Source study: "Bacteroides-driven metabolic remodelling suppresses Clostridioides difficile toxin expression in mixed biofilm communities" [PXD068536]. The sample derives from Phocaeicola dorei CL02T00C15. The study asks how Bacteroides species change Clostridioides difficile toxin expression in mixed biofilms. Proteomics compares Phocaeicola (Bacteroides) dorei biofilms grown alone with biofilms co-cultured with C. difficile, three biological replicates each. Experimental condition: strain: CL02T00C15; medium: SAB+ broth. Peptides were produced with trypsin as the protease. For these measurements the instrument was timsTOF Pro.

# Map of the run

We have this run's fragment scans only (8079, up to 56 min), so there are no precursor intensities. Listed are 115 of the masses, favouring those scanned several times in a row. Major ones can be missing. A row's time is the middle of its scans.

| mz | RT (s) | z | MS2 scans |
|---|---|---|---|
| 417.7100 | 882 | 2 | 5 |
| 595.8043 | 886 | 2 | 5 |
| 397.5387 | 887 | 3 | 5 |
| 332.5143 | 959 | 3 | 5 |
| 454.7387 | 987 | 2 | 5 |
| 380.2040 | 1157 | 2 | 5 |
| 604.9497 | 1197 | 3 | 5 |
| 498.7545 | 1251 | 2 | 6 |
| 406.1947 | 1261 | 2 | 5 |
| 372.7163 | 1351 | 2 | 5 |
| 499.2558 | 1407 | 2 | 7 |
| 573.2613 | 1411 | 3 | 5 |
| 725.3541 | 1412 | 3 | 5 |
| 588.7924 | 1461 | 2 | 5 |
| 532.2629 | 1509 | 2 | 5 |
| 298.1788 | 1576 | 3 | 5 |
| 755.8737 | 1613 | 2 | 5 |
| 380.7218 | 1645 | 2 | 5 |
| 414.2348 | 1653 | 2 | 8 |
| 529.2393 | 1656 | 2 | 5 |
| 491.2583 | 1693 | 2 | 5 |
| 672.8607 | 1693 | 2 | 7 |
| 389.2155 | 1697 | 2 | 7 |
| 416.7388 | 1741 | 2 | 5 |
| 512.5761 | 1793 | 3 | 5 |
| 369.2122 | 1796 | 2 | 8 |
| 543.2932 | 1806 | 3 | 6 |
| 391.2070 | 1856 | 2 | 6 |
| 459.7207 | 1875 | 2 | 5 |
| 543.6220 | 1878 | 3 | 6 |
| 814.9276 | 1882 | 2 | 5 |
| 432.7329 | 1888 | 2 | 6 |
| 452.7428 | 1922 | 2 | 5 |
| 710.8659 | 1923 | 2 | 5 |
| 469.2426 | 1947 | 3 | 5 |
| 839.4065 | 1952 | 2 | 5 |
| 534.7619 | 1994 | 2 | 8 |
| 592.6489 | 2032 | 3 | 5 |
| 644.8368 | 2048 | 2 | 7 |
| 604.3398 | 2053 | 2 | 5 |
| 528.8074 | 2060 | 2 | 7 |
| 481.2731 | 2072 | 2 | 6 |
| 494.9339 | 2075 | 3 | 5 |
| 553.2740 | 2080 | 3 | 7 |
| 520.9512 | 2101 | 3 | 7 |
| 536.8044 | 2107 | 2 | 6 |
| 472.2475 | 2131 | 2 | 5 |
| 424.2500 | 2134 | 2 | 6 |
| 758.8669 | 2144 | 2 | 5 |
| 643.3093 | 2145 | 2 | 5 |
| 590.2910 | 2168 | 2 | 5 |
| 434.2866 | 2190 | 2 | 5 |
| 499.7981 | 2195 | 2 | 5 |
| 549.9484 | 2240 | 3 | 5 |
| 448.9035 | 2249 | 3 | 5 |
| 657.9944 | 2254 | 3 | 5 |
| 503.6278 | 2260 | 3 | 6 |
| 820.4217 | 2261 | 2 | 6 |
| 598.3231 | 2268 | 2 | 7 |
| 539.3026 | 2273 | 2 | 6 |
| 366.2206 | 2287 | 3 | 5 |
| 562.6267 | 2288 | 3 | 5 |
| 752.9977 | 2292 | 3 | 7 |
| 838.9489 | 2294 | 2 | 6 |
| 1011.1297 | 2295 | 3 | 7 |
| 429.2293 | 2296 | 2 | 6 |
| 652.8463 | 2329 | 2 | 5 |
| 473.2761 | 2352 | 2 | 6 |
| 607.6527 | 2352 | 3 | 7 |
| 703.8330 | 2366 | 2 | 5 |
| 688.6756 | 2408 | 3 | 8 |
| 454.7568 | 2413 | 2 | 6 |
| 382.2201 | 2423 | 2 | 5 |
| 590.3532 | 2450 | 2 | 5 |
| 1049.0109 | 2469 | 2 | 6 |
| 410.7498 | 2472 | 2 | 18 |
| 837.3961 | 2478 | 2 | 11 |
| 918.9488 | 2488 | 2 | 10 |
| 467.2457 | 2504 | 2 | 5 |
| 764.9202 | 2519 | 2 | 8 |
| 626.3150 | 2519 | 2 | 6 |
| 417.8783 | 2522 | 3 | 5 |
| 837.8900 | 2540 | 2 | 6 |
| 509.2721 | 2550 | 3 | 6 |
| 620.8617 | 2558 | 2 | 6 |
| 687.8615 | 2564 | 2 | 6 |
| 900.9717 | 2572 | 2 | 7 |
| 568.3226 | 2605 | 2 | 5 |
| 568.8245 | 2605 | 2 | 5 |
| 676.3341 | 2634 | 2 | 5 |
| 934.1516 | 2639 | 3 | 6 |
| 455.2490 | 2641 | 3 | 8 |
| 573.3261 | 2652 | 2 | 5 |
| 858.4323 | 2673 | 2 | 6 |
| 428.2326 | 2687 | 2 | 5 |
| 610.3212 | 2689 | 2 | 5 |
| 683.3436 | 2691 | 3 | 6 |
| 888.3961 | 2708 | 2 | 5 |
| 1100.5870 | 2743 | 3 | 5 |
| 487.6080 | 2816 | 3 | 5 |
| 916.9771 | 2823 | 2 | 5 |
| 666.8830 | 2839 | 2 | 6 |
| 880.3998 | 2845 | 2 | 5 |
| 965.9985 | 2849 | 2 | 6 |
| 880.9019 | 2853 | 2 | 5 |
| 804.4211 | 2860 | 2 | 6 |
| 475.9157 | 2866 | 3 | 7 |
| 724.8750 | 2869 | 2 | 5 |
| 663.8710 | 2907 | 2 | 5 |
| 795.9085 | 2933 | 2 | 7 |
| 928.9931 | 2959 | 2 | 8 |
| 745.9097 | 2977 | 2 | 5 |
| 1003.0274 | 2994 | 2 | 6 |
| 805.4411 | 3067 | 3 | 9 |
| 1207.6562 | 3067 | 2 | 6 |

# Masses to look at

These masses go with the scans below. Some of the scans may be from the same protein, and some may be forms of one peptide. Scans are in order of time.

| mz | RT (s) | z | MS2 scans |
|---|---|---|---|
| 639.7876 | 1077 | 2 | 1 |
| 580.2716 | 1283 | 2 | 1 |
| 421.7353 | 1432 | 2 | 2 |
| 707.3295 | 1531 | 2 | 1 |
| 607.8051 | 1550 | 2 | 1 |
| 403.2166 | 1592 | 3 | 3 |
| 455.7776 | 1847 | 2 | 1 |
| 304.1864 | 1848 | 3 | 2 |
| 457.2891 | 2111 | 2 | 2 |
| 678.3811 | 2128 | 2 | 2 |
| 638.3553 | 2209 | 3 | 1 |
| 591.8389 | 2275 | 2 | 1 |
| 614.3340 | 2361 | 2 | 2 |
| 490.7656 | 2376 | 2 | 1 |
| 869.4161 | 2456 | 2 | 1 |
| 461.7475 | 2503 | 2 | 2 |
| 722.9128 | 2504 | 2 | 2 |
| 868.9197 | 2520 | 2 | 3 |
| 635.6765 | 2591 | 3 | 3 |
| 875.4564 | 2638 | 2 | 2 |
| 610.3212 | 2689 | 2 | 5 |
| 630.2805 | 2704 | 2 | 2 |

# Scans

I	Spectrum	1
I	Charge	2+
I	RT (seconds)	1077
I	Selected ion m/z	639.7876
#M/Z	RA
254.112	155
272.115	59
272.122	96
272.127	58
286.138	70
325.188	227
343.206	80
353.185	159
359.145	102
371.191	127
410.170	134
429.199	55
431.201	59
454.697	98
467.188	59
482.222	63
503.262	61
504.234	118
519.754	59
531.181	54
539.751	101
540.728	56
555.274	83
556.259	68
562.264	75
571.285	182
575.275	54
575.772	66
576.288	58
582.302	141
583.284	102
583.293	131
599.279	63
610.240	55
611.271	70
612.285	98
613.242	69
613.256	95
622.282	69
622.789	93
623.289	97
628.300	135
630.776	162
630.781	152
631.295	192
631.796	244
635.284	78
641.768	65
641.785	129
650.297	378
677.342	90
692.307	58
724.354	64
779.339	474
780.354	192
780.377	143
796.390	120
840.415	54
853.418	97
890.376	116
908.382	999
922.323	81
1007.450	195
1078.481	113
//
Assigned peaks: 650.297 -> y6, 779.339 -> y7 +E, 908.382 -> y8 +E, 454.697 -> y8^2+, 1007.450 -> y9 +V, 504.234 -> y9^2+, 1078.481 -> y10 +A, 539.751 -> y10^2+, 575.275 -> y11^2+ +A, 272.122 -> b3 +EAA, 371.191 -> b4 +V, 890.376 -> y8-H2O, 254.112 -> b3-H2O, 353.185 -> b4-H2O, 482.222 -> b5-H2O, 611.271 -> b6-H2O, 630.781 -> p-H2O^2+, 429.199 -> internal-AVEE, 575.772 -> y11^2+ iso1
Ranking:
#1 EAAVEESEEGTK	0.99
Protein: Beta-lactamase-inhibitor-like PepSY-like domain-containing protein (CE91St7_46580, A0AA37NJR6)

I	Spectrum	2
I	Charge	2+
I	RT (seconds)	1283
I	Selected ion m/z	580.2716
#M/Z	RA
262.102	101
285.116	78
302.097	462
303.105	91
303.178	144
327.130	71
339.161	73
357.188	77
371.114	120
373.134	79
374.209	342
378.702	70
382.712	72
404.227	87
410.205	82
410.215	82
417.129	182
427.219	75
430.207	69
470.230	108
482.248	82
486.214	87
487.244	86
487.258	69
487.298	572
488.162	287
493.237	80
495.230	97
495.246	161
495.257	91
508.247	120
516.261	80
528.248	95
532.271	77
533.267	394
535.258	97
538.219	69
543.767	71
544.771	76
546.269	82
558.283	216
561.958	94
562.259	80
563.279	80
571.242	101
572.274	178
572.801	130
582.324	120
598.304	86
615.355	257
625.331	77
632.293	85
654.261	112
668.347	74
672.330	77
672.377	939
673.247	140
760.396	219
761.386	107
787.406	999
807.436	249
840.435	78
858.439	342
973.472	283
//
Assigned peaks: 303.178 -> y3 +GAR, 374.209 -> y4 +A, 487.298 -> y5 +L, 615.355 -> y6 +Q, 672.377 -> y7 +G, 787.406 -> y8 +D, 858.439 -> y9 +A, 973.472 -> y10 +D, 487.244 -> y10^2+, 302.097 -> b3 +ADD, 373.134 -> b4 +A, 488.162 -> b5 +D, 673.247 -> b7 +GQ, 357.188 -> y4-NH3, 840.435 -> y9-H2O
Ranking:
#1 ADDADGQLAGAR	0.99
Protein: Phosphate acetyltransferase (pta, A0AAP2H308)

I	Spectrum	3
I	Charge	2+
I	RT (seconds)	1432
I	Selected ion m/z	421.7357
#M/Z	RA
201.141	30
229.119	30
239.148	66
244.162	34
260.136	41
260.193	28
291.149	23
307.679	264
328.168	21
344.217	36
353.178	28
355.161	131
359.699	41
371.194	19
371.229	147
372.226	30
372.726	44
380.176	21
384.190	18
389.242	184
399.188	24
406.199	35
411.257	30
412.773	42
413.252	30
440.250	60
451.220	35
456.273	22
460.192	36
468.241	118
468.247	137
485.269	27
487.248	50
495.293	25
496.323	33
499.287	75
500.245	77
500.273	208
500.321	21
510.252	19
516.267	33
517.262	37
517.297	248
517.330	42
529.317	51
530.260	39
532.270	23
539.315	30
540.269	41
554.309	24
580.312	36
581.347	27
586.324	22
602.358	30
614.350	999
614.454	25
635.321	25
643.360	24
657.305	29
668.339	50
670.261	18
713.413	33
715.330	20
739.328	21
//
Assigned peaks: 260.193 -> y2 +LK, 389.242 -> y3 +E, 517.297 -> y4 +Q, 614.350 -> y5 +P, 307.679 -> y5^2+, 713.413 -> y6 +V, 229.119 -> b2 +EV, 371.229 -> y3-H2O, 499.287 -> y4-H2O, 500.273 -> y4-NH3, 355.161 -> internal-PQE, 371.194 -> internal-QEL, 468.247 -> internal-PQEL
Ranking:
#1 EVPQELK	0.98
Protein: Do family serine endopeptidase (QNN11_11035, A0AA95KYA0)

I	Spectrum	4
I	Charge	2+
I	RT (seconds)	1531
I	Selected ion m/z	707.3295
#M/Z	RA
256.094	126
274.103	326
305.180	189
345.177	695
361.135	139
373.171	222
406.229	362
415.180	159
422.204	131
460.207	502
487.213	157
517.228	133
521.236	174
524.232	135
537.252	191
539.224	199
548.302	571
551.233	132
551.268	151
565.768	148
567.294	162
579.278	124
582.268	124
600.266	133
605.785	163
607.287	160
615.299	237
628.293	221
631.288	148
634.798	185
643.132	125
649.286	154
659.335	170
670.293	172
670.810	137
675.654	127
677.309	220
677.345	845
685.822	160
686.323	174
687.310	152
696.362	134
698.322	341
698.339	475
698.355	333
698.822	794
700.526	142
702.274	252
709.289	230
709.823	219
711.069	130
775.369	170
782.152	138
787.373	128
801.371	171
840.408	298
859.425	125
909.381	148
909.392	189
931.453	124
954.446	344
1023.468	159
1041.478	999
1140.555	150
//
Assigned peaks: none made
Ranking: none found

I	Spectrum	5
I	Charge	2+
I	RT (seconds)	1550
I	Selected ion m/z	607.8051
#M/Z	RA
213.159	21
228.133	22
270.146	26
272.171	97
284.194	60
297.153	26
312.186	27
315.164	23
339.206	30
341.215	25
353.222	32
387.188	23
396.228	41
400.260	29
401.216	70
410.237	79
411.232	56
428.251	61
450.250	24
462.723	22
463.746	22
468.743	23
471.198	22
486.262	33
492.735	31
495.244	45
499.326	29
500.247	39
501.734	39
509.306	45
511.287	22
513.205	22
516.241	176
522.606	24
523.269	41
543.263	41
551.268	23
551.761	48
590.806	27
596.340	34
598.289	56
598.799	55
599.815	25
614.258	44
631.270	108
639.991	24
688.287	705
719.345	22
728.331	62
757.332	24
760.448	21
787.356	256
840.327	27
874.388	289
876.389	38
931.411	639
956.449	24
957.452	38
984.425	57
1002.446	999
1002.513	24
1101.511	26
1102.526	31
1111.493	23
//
Assigned peaks: 272.171 -> y2 +PR, 401.216 -> y3 +E, 516.241 -> y4 +D, 631.270 -> y5 +D, 688.287 -> y6 +G, 787.356 -> y7 +V, 874.388 -> y8 +S, 931.411 -> y9 +G, 1002.446 -> y10 +A, 501.734 -> y10^2+, 1101.511 -> y11 +V, 551.268 -> y11^2+, 213.159 -> b2 +LV, 284.194 -> b3 +A, 341.215 -> b4 +G, 428.251 -> b5 +S, 984.425 -> y10-H2O, 410.237 -> b5-H2O, 509.306 -> b6-H2O, 598.799 -> p-H2O^2+, 228.133 -> internal-VAG, 315.164 -> internal-VAGS
Ranking:
#1 LVAGSVGDDEPR	0.99
Protein: Histidine decarboxylase (CE91St7_03630, A0A076J249)

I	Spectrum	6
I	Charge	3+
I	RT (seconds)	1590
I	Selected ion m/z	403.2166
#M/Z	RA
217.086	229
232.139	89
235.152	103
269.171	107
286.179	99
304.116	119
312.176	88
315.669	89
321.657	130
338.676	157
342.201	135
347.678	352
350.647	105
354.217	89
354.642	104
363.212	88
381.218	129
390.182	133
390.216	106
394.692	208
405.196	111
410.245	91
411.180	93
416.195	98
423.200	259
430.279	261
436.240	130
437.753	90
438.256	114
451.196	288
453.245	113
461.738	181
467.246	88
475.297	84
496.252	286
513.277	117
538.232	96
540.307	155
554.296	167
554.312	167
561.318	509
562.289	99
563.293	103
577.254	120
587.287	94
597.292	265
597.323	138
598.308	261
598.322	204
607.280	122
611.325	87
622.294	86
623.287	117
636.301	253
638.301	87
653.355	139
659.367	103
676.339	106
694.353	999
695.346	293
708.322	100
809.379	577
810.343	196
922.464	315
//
Assigned peaks: 381.218 -> y3 +HPK, 496.252 -> y4 +D, 597.292 -> y5 +T, 694.353 -> y6 +P, 347.678 -> y6^2+, 809.379 -> y7 +D, 405.196 -> y7^2+, 922.464 -> y8 +I, 461.738 -> y8^2+, 286.179 -> b3 +ATI, 363.212 -> y3-H2O, 676.339 -> y6-H2O, 338.676 -> y6-H2O^2+, 342.201 -> internal-IID, 451.196 -> internal-PTDH
Ranking:
#1 ATIIDPTDHPK	0.99
Protein: Phosphate acetyltransferase (pta, A0AAP2H308)

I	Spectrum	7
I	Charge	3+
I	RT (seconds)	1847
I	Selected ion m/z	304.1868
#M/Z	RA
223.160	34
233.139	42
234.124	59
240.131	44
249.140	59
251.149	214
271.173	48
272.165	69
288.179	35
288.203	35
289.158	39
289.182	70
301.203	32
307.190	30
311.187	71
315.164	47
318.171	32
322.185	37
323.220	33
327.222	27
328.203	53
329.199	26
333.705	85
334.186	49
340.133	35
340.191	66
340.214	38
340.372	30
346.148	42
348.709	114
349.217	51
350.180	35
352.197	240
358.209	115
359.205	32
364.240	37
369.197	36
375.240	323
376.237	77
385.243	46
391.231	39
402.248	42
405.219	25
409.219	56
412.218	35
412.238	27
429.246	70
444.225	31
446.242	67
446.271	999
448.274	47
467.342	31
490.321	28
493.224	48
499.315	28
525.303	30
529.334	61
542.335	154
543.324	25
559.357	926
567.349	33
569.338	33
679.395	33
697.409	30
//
Assigned peaks: 288.203 -> y2 +IR, 446.271 -> y4 +AS, 559.357 -> y5 +L, 348.709 -> y6^2+ +H, 352.197 -> b3 +TLH, 271.173 -> y2-NH3, 358.209 -> y3-NH3, 429.246 -> y4-NH3, 542.335 -> y5-NH3, 679.395 -> y6-NH3, 334.186 -> b3-H2O, 251.149 -> internal-LH, 322.185 -> internal-HLA, 385.243 -> internal-LASI, 409.219 -> internal-HLAS
Ranking:
#1 TLHLASIR	0.99
Protein: Histidine decarboxylase (CE91St7_03630, A0A076J249)

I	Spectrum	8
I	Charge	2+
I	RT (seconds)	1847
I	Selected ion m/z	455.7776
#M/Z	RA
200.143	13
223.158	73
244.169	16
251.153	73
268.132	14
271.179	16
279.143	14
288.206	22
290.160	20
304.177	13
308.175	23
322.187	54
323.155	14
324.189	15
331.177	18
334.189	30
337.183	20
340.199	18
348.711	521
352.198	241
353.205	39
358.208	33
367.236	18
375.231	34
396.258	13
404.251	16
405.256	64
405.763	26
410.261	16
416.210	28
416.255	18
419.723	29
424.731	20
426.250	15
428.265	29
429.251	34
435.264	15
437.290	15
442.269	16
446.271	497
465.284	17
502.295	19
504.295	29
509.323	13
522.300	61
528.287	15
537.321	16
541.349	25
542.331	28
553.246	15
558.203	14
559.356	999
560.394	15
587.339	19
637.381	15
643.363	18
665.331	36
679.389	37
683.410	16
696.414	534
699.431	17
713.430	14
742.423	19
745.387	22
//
Same neutral mass as scan 7, in a different charge state and at about the same time. Shared peaks include that scan's b3, y2, y4, y5 and y6^2+.
Assigned peaks: 288.206 -> y2 +IR, 375.231 -> y3 +S, 446.271 -> y4 +A, 559.356 -> y5 +L, 696.414 -> y6 +H, 348.711 -> y6^2+, 405.256 -> y7^2+ +L, 352.198 -> b3 +TLH, 465.284 -> b4 +L, 271.179 -> y2-NH3, 358.208 -> y3-NH3, 428.265 -> y4-H2O, 429.251 -> y4-NH3, 541.349 -> y5-H2O, 542.331 -> y5-NH3, 679.389 -> y6-NH3, 340.199 -> y6-NH3^2+, 334.189 -> b3-H2O, 437.290 -> a4, 322.187 -> internal-HLA
Ranking:
#1 TLHLASIR	0.99
Protein: Histidine decarboxylase (CE91St7_03630, A0A076J249)

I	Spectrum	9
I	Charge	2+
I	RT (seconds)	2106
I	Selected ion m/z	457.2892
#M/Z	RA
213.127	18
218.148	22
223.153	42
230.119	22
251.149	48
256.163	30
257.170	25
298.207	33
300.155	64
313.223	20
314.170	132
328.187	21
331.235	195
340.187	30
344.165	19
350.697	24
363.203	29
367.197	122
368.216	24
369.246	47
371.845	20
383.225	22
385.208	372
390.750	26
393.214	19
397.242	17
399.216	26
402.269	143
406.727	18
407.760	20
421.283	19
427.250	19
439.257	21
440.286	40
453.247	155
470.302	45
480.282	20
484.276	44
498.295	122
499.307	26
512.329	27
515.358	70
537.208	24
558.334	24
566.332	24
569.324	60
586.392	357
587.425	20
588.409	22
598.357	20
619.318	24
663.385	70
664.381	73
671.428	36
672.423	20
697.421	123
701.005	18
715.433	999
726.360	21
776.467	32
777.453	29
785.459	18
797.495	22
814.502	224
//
Assigned peaks: 218.148 -> y2 +AK, 331.235 -> y3 +I, 402.269 -> y4 +A, 515.358 -> y5 +L, 586.392 -> y6 +A, 715.433 -> y7 +E, 814.502 -> y8 +V, 407.760 -> y8^2+, 328.187 -> b3 +VVE, 399.216 -> b4 +A, 313.223 -> y3-H2O, 697.421 -> y7-H2O, 256.163 -> internal-ALA, 300.155 -> internal-VEA, 314.170 -> internal-EAL, 385.208 -> internal-EALA
Ranking:
#1 VVEALAIAK	0.99
Protein: Phosphate acetyltransferase (pta, A0AAP2H308)

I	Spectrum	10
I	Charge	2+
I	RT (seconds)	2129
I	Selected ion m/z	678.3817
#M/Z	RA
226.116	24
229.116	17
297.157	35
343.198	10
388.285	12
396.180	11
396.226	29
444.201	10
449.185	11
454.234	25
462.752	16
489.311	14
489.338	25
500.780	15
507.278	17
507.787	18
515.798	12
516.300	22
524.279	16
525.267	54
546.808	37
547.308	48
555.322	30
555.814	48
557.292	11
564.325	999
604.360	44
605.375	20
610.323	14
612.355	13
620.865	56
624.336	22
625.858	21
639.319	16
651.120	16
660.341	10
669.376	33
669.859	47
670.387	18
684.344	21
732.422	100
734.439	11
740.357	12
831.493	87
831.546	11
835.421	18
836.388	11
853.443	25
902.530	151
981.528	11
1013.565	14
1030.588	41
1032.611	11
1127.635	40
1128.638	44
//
Assigned peaks: 388.285 -> y3 +IKK, 489.338 -> y4 +T, 604.360 -> y5 +D, 732.422 -> y6 +Q, 831.493 -> y7 +V, 902.530 -> y8 +A, 1030.588 -> y9 +Q, 515.798 -> y9^2+, 1127.635 -> y10 +P, 564.325 -> y10^2+, 620.865 -> y11^2+ +L, 229.116 -> b2 +DL, 454.234 -> b4 +PQ, 525.267 -> b5 +A, 624.336 -> b6 +V, 1013.565 -> y9-NH3, 507.278 -> y9-NH3^2+, 555.322 -> y10-H2O^2+, 555.814 -> y10-NH3^2+, 612.355 -> y11-NH3^2+, 669.376 -> p-H2O^2+, 669.859 -> p-NH3^2+, 226.116 -> internal-PQ, 297.157 -> internal-PQA, 396.226 -> internal-PQAV, 524.279 -> internal-PQAVQ, 1128.638 -> y10 iso1
Ranking:
#1 DLPQAVQDTIKK	0.99
Protein: Beta-lactamase-inhibitor-like PepSY-like domain-containing protein (CE91St7_46580, A0AA37NJR6)

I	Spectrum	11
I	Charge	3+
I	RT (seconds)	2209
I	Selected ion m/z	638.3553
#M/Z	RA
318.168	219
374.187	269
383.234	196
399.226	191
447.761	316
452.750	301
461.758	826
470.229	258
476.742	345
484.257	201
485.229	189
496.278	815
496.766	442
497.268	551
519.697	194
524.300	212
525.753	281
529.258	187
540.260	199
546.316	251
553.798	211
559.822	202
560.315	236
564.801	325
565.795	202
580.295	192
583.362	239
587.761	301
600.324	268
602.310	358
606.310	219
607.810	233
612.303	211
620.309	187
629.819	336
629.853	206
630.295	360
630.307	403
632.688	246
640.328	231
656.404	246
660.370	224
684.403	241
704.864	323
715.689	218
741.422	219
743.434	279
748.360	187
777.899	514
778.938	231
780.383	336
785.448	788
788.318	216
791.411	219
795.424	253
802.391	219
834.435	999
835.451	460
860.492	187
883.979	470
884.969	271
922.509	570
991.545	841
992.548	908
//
Assigned peaks: 795.424 -> y7, 991.545 -> y9 +PV, 496.278 -> y9^2+, 564.801 -> y10^2+ +H, 778.938 -> y14^2+, 583.362 -> b5, 684.403 -> b6 +T, 785.448 -> b7 +T, 922.509 -> b8 +H, 461.758 -> b8^2+, 559.822 -> b10^2+ +PV, 777.899 -> b14^2+, 834.435 -> b15^2+ +L, 883.979 -> b16^2+ +V, 452.750 -> b8-H2O^2+, 704.864 -> b13-NH3^2+, 656.404 -> a6, 632.688 -> p-NH3^3+, 992.548 -> y9 iso1
Ranking:
#1 RAELLTTHPVGSYELVK	0.99
Protein: Chromosome segregation protein SMC (CE91St7_21040, A0A076J094)

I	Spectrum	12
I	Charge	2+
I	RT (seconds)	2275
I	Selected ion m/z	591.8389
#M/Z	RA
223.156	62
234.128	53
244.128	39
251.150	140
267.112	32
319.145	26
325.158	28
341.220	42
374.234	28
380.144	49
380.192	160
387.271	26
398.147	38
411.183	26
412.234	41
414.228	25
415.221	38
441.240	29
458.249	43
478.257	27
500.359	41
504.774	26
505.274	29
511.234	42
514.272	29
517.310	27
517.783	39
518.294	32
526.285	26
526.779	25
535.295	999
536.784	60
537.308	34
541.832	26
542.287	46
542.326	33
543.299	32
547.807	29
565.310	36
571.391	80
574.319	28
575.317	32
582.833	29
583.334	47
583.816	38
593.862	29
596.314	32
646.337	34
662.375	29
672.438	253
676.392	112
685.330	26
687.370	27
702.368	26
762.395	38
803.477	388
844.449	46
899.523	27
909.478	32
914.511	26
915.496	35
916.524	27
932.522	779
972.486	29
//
Assigned peaks: 387.271 -> y3 +LVR, 500.359 -> y4 +L, 571.391 -> y5 +A, 672.438 -> y6 +T, 803.477 -> y7 +M, 932.522 -> y8 +E, 535.295 -> y9^2+ +H, 251.150 -> b2 +IH, 380.192 -> b3 +E, 511.234 -> b4 +M, 909.478 -> b8, 504.774 -> b9^2+ +V, 914.511 -> y8-H2O, 915.496 -> y8-NH3, 458.249 -> y8-NH3^2+, 526.285 -> y9-H2O^2+, 526.779 -> y9-NH3^2+, 223.156 -> a2, 582.833 -> p-H2O^2+, 398.147 -> internal-HEM, 505.274 -> b9^2+ iso1
Ranking:
#1 IHEMTALLVR	0.99
Protein: Histidine decarboxylase (CE91St7_03630, A0A076J249)

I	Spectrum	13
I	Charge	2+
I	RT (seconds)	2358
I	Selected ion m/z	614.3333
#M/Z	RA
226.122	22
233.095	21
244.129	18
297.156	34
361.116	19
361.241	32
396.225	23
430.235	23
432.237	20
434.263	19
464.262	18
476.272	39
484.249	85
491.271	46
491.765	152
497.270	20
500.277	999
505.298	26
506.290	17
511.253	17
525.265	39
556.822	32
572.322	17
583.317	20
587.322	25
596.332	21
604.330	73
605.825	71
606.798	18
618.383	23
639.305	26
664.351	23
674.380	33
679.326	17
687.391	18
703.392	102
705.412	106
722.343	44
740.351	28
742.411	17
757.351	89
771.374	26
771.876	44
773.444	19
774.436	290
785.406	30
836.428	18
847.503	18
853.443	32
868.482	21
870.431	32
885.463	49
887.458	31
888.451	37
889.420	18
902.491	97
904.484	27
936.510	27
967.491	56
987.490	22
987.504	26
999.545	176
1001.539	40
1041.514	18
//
Compared with scan 10, the neutral mass is about 128.10 Da lighter. Recurring here: scan 10's b5. Shifted by that mass: scan 10's y4 to 361.241 (y3 here), y5 to 476.272 (y4 here), y6 to 604.330 (y5 here), y7 to 703.392 (y6 here), y8 to 774.436 (y7 here).
Assigned peaks: 361.241 -> y3 +TIK, 476.272 -> y4 +D, 604.330 -> y5 +Q, 703.392 -> y6 +V, 774.436 -> y7 +A, 902.491 -> y8 +Q, 999.545 -> y9 +P, 500.277 -> y9^2+, 556.822 -> y10^2+ +L, 525.265 -> b5, 885.463 -> y8-NH3, 491.271 -> y9-H2O^2+, 491.765 -> y9-NH3^2+, 497.270 -> a5, 605.825 -> p-NH3^2+, 297.156 -> internal-PQA, 396.225 -> internal-PQAV, 639.305 -> internal-PQAVQD
Ranking:
#1 DLPQAVQDTIK	0.99
Protein: Beta-lactamase-inhibitor-like PepSY-like domain-containing protein (CE91St7_46580, A0AA37NJR6)

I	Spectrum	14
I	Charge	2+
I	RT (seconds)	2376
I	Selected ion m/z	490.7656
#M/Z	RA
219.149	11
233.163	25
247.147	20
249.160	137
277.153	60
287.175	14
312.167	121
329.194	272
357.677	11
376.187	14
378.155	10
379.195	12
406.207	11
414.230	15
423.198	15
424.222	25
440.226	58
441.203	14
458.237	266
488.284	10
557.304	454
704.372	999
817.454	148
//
Assigned peaks: 329.194 -> y3 +PGR, 458.237 -> y4 +E, 557.304 -> y5 +V, 704.372 -> y6 +F, 817.454 -> y7 +L, 277.153 -> b2 +YL, 424.222 -> b3 +F, 312.167 -> y3-NH3, 440.226 -> y4-H2O, 441.203 -> y4-NH3, 406.207 -> b3-H2O, 249.160 -> a2, 376.187 -> internal-FVE
Ranking:
#1 YLFVEPGR	0.99
Protein: Histidine decarboxylase (CE91St7_03630, A0A076J249)

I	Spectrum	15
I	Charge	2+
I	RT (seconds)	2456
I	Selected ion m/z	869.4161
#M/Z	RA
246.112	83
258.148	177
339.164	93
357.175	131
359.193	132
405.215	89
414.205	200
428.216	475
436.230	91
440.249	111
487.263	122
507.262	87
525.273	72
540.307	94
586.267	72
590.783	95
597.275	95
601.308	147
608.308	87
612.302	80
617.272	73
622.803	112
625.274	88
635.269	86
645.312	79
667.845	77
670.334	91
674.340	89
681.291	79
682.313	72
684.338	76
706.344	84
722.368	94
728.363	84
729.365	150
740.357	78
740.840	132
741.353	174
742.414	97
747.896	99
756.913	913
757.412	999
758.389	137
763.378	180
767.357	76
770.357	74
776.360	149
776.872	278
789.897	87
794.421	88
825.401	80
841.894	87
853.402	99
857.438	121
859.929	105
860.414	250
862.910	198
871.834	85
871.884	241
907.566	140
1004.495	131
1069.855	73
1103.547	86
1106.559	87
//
Assigned peaks: 487.263 -> y4, 601.308 -> y5 +N, 729.365 -> y6 +Q, 857.438 -> y7 +Q, 1004.495 -> y8 +F, 1103.547 -> y9 +V, 740.840 -> y12^2+ +FN[+0.9840]D, 776.360 -> y13^2+ +A, 258.148 -> b3 +SVA, 405.215 -> b4 +F, 635.269 -> b6 +N[+0.9840]D, 767.357 -> y13-H2O^2+, 860.414 -> p-H2O^2+
Ranking:
#1 SVAFN[+0.9840]DVFQQNPNTR	0.95
Protein: Do family serine endopeptidase (QNN11_11035, A0AA95KYA0)

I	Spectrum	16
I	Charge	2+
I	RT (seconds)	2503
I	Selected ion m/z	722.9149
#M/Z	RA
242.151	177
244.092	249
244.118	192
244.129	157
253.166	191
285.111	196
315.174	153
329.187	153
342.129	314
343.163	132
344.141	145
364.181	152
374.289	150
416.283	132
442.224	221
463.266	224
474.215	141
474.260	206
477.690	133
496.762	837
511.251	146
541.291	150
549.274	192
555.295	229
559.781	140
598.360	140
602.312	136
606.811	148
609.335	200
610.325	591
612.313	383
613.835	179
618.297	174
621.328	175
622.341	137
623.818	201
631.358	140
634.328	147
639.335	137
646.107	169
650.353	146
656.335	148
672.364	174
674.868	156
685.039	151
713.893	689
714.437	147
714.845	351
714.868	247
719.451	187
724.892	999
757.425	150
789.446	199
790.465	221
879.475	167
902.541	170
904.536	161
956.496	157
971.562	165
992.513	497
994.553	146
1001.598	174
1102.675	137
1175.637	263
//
Assigned peaks: 416.283 -> y4, 789.446 -> y9, 902.541 -> y10 +I, 1001.598 -> y11 +V, 244.092 -> b2 +DQ, 343.163 -> b3 +V, 442.224 -> b4 +V, 541.291 -> b5 +V
Ranking:
#1 DQVVVITGGTGVLGK at M+2	0.55
Protein: Dioxygenase (CE91St7_14790, A0A076IL81), if the peptide is right

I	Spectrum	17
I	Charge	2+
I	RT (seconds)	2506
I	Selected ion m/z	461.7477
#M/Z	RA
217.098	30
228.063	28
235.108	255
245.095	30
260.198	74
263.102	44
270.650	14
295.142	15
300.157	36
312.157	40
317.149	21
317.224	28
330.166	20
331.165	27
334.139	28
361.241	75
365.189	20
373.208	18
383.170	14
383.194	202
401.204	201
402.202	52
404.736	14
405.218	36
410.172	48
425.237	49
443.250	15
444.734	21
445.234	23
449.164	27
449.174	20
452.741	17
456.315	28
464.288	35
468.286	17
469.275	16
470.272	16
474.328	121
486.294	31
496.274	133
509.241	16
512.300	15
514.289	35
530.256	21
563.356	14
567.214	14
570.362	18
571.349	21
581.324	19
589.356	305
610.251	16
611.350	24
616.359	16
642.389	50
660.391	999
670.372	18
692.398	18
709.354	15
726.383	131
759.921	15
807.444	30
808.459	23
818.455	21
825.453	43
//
Assigned peaks: 260.198 -> y2 +IK, 361.241 -> y3 +T, 474.328 -> y4 +L, 589.356 -> y5 +D, 660.391 -> y6 +A, 263.102 -> b2 +DF, 334.139 -> b3 +A, 449.164 -> b4 +D, 456.315 -> y4-H2O, 571.349 -> y5-H2O, 642.389 -> y6-H2O, 245.095 -> b2-H2O, 235.108 -> a2, 452.741 -> p-H2O^2+, 300.157 -> internal-ADL, 312.157 -> internal-DLT-H2O, 330.166 -> internal-DLT, 401.204 -> internal-ADLT, 443.250 -> internal-DLTI
Ranking:
#1 DFADLTIK	0.99
Protein: Beta-lactamase-inhibitor-like PepSY-like domain-containing protein (CE91St7_46580, A0AA37NJR6)

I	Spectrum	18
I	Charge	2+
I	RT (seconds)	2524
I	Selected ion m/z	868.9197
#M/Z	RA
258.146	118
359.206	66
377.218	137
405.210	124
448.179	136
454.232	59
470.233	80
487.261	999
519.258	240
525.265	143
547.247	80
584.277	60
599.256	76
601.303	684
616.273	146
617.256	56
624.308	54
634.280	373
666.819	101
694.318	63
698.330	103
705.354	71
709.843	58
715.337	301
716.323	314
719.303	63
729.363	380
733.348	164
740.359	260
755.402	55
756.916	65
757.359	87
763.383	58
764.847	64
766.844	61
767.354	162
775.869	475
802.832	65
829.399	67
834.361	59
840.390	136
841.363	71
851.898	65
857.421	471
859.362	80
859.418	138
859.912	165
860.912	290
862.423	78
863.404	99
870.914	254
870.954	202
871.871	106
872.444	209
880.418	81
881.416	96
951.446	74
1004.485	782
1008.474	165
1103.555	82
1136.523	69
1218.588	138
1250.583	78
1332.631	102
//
Compared with scan 15, this peptide measures about 0.99 Da lighter. Shared peaks include scan 15's b3, b4, y4, y5, y6, y7, y8 and y9. Shifted by that mass, divided by the ion's charge: that scan's b6 to 634.280, y12^2+ to 740.359, y13^2+ to 775.869.
Assigned peaks: 487.261 -> y4, 601.303 -> y5 +N, 729.363 -> y6 +Q, 857.421 -> y7 +Q, 1004.485 -> y8 +F, 1103.555 -> y9 +V, 1218.588 -> y10 +D, 1332.631 -> y11 +N, 666.819 -> y11^2+, 740.359 -> y12^2+ +F, 775.869 -> y13^2+ +A, 258.146 -> b3 +SVA, 405.210 -> b4 +F, 519.258 -> b5 +N, 634.280 -> b6 +D, 733.348 -> b7 +V, 880.418 -> b8 +F, 1008.474 -> b9 +Q, 1136.523 -> b10 +Q, 1250.583 -> b11 +N, 470.233 -> y4-NH3, 584.277 -> y5-NH3, 840.390 -> y7-NH3, 767.354 -> y13-NH3^2+, 616.273 -> b6-H2O, 617.256 -> b6-NH3, 715.337 -> b7-H2O, 716.323 -> b7-NH3, 862.423 -> b8-H2O, 863.404 -> b8-NH3, 377.218 -> a4, 705.354 -> a7, 859.912 -> p-H2O^2+, 448.179 -> internal-AFND
Ranking:
#1 SVAFNDVFQQNPNTR	0.99
Protein: Do family serine endopeptidase (QNN11_11035, A0AA95KYA0)

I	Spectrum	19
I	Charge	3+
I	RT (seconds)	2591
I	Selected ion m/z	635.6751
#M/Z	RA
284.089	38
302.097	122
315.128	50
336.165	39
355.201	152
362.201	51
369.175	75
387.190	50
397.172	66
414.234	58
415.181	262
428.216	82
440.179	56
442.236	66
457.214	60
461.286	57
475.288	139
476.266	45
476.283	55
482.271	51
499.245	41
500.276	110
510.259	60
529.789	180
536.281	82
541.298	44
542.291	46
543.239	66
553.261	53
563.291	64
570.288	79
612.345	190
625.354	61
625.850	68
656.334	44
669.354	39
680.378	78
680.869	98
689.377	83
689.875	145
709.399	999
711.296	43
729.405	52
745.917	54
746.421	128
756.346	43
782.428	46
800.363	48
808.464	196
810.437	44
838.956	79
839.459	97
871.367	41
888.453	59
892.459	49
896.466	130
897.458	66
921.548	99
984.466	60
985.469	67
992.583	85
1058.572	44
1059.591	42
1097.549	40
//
Assigned peaks: 362.201 -> y4, 475.288 -> y5 +I, 612.345 -> y6 +H, 709.399 -> y7 +P, 355.201 -> y7^2+, 808.464 -> y8 +V, 921.548 -> y9 +L, 461.286 -> y9^2+, 992.583 -> y10 +A, 625.354 -> y13^2+ +ADA, 689.377 -> y14^2+ +Q, 745.917 -> y15^2+ +L, 810.437 -> y16^2+ +E, 838.956 -> y17^2+ +G, 896.466 -> y18^2+ +D, 415.181 -> b4, 656.334 -> b6 +LQ, 984.466 -> b10, 1097.549 -> b11 +L, 680.378 -> y14-H2O^2+, 680.869 -> y14-NH3^2+, 397.172 -> b4-H2O, 510.259 -> b5-H2O, 387.190 -> a4, 284.089 -> internal-DGE-H2O, 302.097 -> internal-DGE, 315.128 -> internal-QAD, 428.216 -> internal-GELQ, 563.291 -> internal-PHIGAS, 625.850 -> y13^2+ iso1, 839.459 -> y17^2+ iso1, 985.469 -> b10 iso1
Ranking:
#1 IDGELQADAALVPHIGASK	0.99
Protein: Phosphate acetyltransferase (pta, A0AAP2H308)

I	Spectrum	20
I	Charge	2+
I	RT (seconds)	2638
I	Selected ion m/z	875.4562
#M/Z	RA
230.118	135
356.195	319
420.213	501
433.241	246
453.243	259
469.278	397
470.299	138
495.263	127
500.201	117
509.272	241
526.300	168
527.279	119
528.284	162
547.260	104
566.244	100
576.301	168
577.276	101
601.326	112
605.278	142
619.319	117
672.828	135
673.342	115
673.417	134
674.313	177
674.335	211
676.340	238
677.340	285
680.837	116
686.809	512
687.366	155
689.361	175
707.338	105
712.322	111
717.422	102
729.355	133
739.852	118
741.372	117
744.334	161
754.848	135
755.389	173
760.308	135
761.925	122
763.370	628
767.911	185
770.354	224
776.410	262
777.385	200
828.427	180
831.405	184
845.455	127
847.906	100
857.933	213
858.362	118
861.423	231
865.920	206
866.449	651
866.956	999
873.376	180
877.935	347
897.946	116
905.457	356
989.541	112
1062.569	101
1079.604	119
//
Assigned peaks: 420.213 -> y4, 576.301 -> y6 +GV, 677.340 -> y7 +T, 776.410 -> y8 +V, 905.457 -> y9 +E, 356.195 -> b3 +QLN, 469.278 -> b4 +L, 526.300 -> b5 +G, 689.361 -> b6 +Y, 845.455 -> b8 +GV, 509.272 -> b5-NH3, 729.355 -> b7-NH3, 828.427 -> b8-NH3, 866.449 -> p-H2O^2+, 866.956 -> p-NH3^2+
Ranking:
#1 QLNLGYGVEVTGVTDGK	0.99
Protein: Do family serine endopeptidase (QNN11_11035, A0AA95KYA0)

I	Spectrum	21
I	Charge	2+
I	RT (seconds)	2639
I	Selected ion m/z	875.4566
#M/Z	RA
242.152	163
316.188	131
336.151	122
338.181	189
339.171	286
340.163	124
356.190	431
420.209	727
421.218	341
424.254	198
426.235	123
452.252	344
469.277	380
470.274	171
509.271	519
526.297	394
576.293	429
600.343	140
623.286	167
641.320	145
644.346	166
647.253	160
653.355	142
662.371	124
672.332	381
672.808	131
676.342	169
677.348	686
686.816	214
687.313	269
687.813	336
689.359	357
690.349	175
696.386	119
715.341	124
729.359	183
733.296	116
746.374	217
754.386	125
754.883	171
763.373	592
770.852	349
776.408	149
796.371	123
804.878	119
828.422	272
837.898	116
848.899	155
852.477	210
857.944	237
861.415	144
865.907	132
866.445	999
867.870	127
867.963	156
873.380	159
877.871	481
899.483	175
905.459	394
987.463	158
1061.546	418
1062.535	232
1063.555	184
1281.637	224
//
Same precursor as scan 20 and at about the same time. Shared peaks include that scan's b4, b5, b6, y4, y6, y7, y8 and y9.
Assigned peaks: 420.209 -> y4, 576.293 -> y6 +GV, 677.348 -> y7 +T, 776.408 -> y8 +V, 905.459 -> y9 +E, 1061.546 -> y11 +GV, 1281.637 -> y13 +GY, 641.320 -> y13^2+, 754.883 -> y15^2+ +NL, 242.152 -> b2 +QL, 356.190 -> b3 +N, 469.277 -> b4 +L, 526.297 -> b5 +G, 689.359 -> b6 +Y, 746.374 -> b7 +G, 338.181 -> b3-H2O, 339.171 -> b3-NH3, 452.252 -> b4-NH3, 509.271 -> b5-NH3, 672.332 -> b6-NH3, 729.359 -> b7-NH3, 828.422 -> b8-NH3, 866.445 -> p-H2O^2+
Ranking:
#1 QLNLGYGVEVTGVTDGK	0.99
Protein: Do family serine endopeptidase (QNN11_11035, A0AA95KYA0)

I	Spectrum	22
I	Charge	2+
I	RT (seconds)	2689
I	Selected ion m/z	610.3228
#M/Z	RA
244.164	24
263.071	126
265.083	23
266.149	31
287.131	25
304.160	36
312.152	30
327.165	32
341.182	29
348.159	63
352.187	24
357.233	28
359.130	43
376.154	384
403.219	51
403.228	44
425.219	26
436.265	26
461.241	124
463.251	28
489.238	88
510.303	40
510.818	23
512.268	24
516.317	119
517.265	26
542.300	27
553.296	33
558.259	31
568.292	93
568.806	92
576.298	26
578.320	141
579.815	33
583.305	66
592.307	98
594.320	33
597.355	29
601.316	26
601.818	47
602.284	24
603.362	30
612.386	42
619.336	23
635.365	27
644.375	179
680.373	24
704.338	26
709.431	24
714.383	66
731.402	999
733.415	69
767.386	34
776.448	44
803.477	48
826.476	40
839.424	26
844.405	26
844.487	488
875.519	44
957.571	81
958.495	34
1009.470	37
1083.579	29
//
Assigned peaks: 304.160 -> y2 +ER, 403.228 -> y3 +V, 516.317 -> y4 +I, 644.375 -> y5 +Q, 731.402 -> y6 +S, 844.487 -> y7 +I, 957.571 -> y8 +L, 263.071 -> b2 +M[+15.9949]D, 376.154 -> b3 +L, 489.238 -> b4 +I, 704.338 -> b6 +SQ, 287.131 -> y2-NH3, 714.383 -> y6-NH3, 826.476 -> y7-H2O, 512.268 -> b5-CH4SO, 558.259 -> b5-H2O, 348.159 -> a3, 461.241 -> a4, 578.320 -> p-CH4SO^2+, 601.316 -> p-H2O^2+, 601.818 -> p-NH3^2+
Ranking:
#1 M[+15.9949]DLISQIVER	0.99
Protein: Phosphate acetyltransferase (pta, A0AAP2H308)

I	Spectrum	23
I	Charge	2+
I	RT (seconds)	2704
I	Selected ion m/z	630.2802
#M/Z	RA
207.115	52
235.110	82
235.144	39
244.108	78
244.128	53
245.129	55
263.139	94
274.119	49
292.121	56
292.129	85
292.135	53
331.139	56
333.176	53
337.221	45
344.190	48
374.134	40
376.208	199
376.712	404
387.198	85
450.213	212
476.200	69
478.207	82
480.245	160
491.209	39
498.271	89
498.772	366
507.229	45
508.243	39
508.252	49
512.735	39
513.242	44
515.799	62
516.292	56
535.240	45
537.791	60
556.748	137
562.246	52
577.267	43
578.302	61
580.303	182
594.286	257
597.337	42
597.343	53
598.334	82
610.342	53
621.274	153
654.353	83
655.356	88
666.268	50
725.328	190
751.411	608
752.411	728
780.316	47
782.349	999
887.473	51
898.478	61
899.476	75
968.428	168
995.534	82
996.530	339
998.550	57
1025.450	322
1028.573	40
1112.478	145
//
Assigned peaks: 333.176 -> y3 +EGK, 480.245 -> y4 +F, 594.286 -> y5 +N, 725.328 -> y6 +M, 782.349 -> y7 +G, 968.428 -> y8 +W, 1025.450 -> y9 +G, 1112.478 -> y10 +S, 556.748 -> y10^2+, 235.110 -> b2 +FS, 292.129 -> b3 +G, 478.207 -> b4 +W, 666.268 -> b6 +GM, 780.316 -> b7 +N, 577.267 -> y5-NH3, 476.200 -> y8-NH3^2+, 274.119 -> b3-H2O, 207.115 -> a2, 450.213 -> a4, 621.274 -> p-H2O^2+, 331.139 -> internal-SGW
Ranking:
#1 FSGWGMNFEGK	0.99
Protein: Porin family protein (FSA04_00530, A0A5C6LHV1)

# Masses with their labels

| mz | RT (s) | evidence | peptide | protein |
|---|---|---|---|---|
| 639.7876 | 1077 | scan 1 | EAAVEESEEGTK | Beta-lactamase-inhibitor-like PepSY-like domain-containing protein (A0AA37NJR6) |
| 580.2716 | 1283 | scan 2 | ADDADGQLAGAR | pta |
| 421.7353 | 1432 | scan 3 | EVPQELK | Do family serine endopeptidase (A0AA95KYA0) |
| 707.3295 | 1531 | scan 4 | unassigned | - |
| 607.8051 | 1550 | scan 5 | LVAGSVGDDEPR | Histidine decarboxylase (A0A076J249) |
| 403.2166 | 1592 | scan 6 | ATIIDPTDHPK | pta |
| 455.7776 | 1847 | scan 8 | TLHLASIR | Histidine decarboxylase (A0A076J249) |
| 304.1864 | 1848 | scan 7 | TLHLASIR | Histidine decarboxylase (A0A076J249) |
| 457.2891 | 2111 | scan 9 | VVEALAIAK | pta |
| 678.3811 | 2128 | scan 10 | DLPQAVQDTIKK | Beta-lactamase-inhibitor-like PepSY-like domain-containing protein (A0AA37NJR6) |
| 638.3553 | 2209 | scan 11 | RAELLTTHPVGSYELVK | Chromosome segregation protein SMC (A0A076J094) |
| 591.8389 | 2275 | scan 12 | IHEMTALLVR | Histidine decarboxylase (A0A076J249) |
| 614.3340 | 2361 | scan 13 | DLPQAVQDTIK | Beta-lactamase-inhibitor-like PepSY-like domain-containing protein (A0AA37NJR6) |
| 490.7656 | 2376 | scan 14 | YLFVEPGR | Histidine decarboxylase (A0A076J249) |
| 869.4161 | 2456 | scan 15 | SVAFN[+0.9840]DVFQQNPNTR | Do family serine endopeptidase (A0AA95KYA0) |
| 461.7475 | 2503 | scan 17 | DFADLTIK | Beta-lactamase-inhibitor-like PepSY-like domain-containing protein (A0AA37NJR6) |
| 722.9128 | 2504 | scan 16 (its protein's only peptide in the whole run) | DQVVVITGGTGVLGK at M+2 (uncertain) | Dioxygenase (A0A076IL81), if the peptide is right (rests on one peptide) |
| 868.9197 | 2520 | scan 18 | SVAFNDVFQQNPNTR | Do family serine endopeptidase (A0AA95KYA0) |
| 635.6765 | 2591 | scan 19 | IDGELQADAALVPHIGASK | pta |
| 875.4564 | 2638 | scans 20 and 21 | QLNLGYGVEVTGVTDGK | Do family serine endopeptidase (A0AA95KYA0) |
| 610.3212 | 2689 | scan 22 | M[+15.9949]DLISQIVER | pta |
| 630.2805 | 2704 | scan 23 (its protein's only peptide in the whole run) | FSGWGMNFEGK | Porin family protein (A0A5C6LHV1) (rests on one peptide) |

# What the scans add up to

- Scans 1, 10, 13 and 17: 4 peptides of Beta-lactamase-inhibitor-like PepSY-like domain-containing protein (CE91St7_46580, A0AA37NJR6). These scans cover residues 44-75 of its 101 residues.
- Scans 2, 6, 9, 19 and 22: 5 peptides of Phosphate acetyltransferase (pta, A0AAP2H308). These scans cover residues 1-10, 67-77, 116-127, 225-233 and 241-259 of its 337 residues.
- Scans 3, 15, 18, 20 and 21: 3 peptides of Do family serine endopeptidase (QNN11_11035, A0AA95KYA0). These scans cover residues 37-51, 421-427 and 429-445 of its 507 residues.
- Scans 5, 7, 8, 12 and 14: 4 peptides of Histidine decarboxylase (CE91St7_03630, A0A076J249). These scans cover residues 30-41, 159-168, 174-181 and 186-193 of its 202 residues.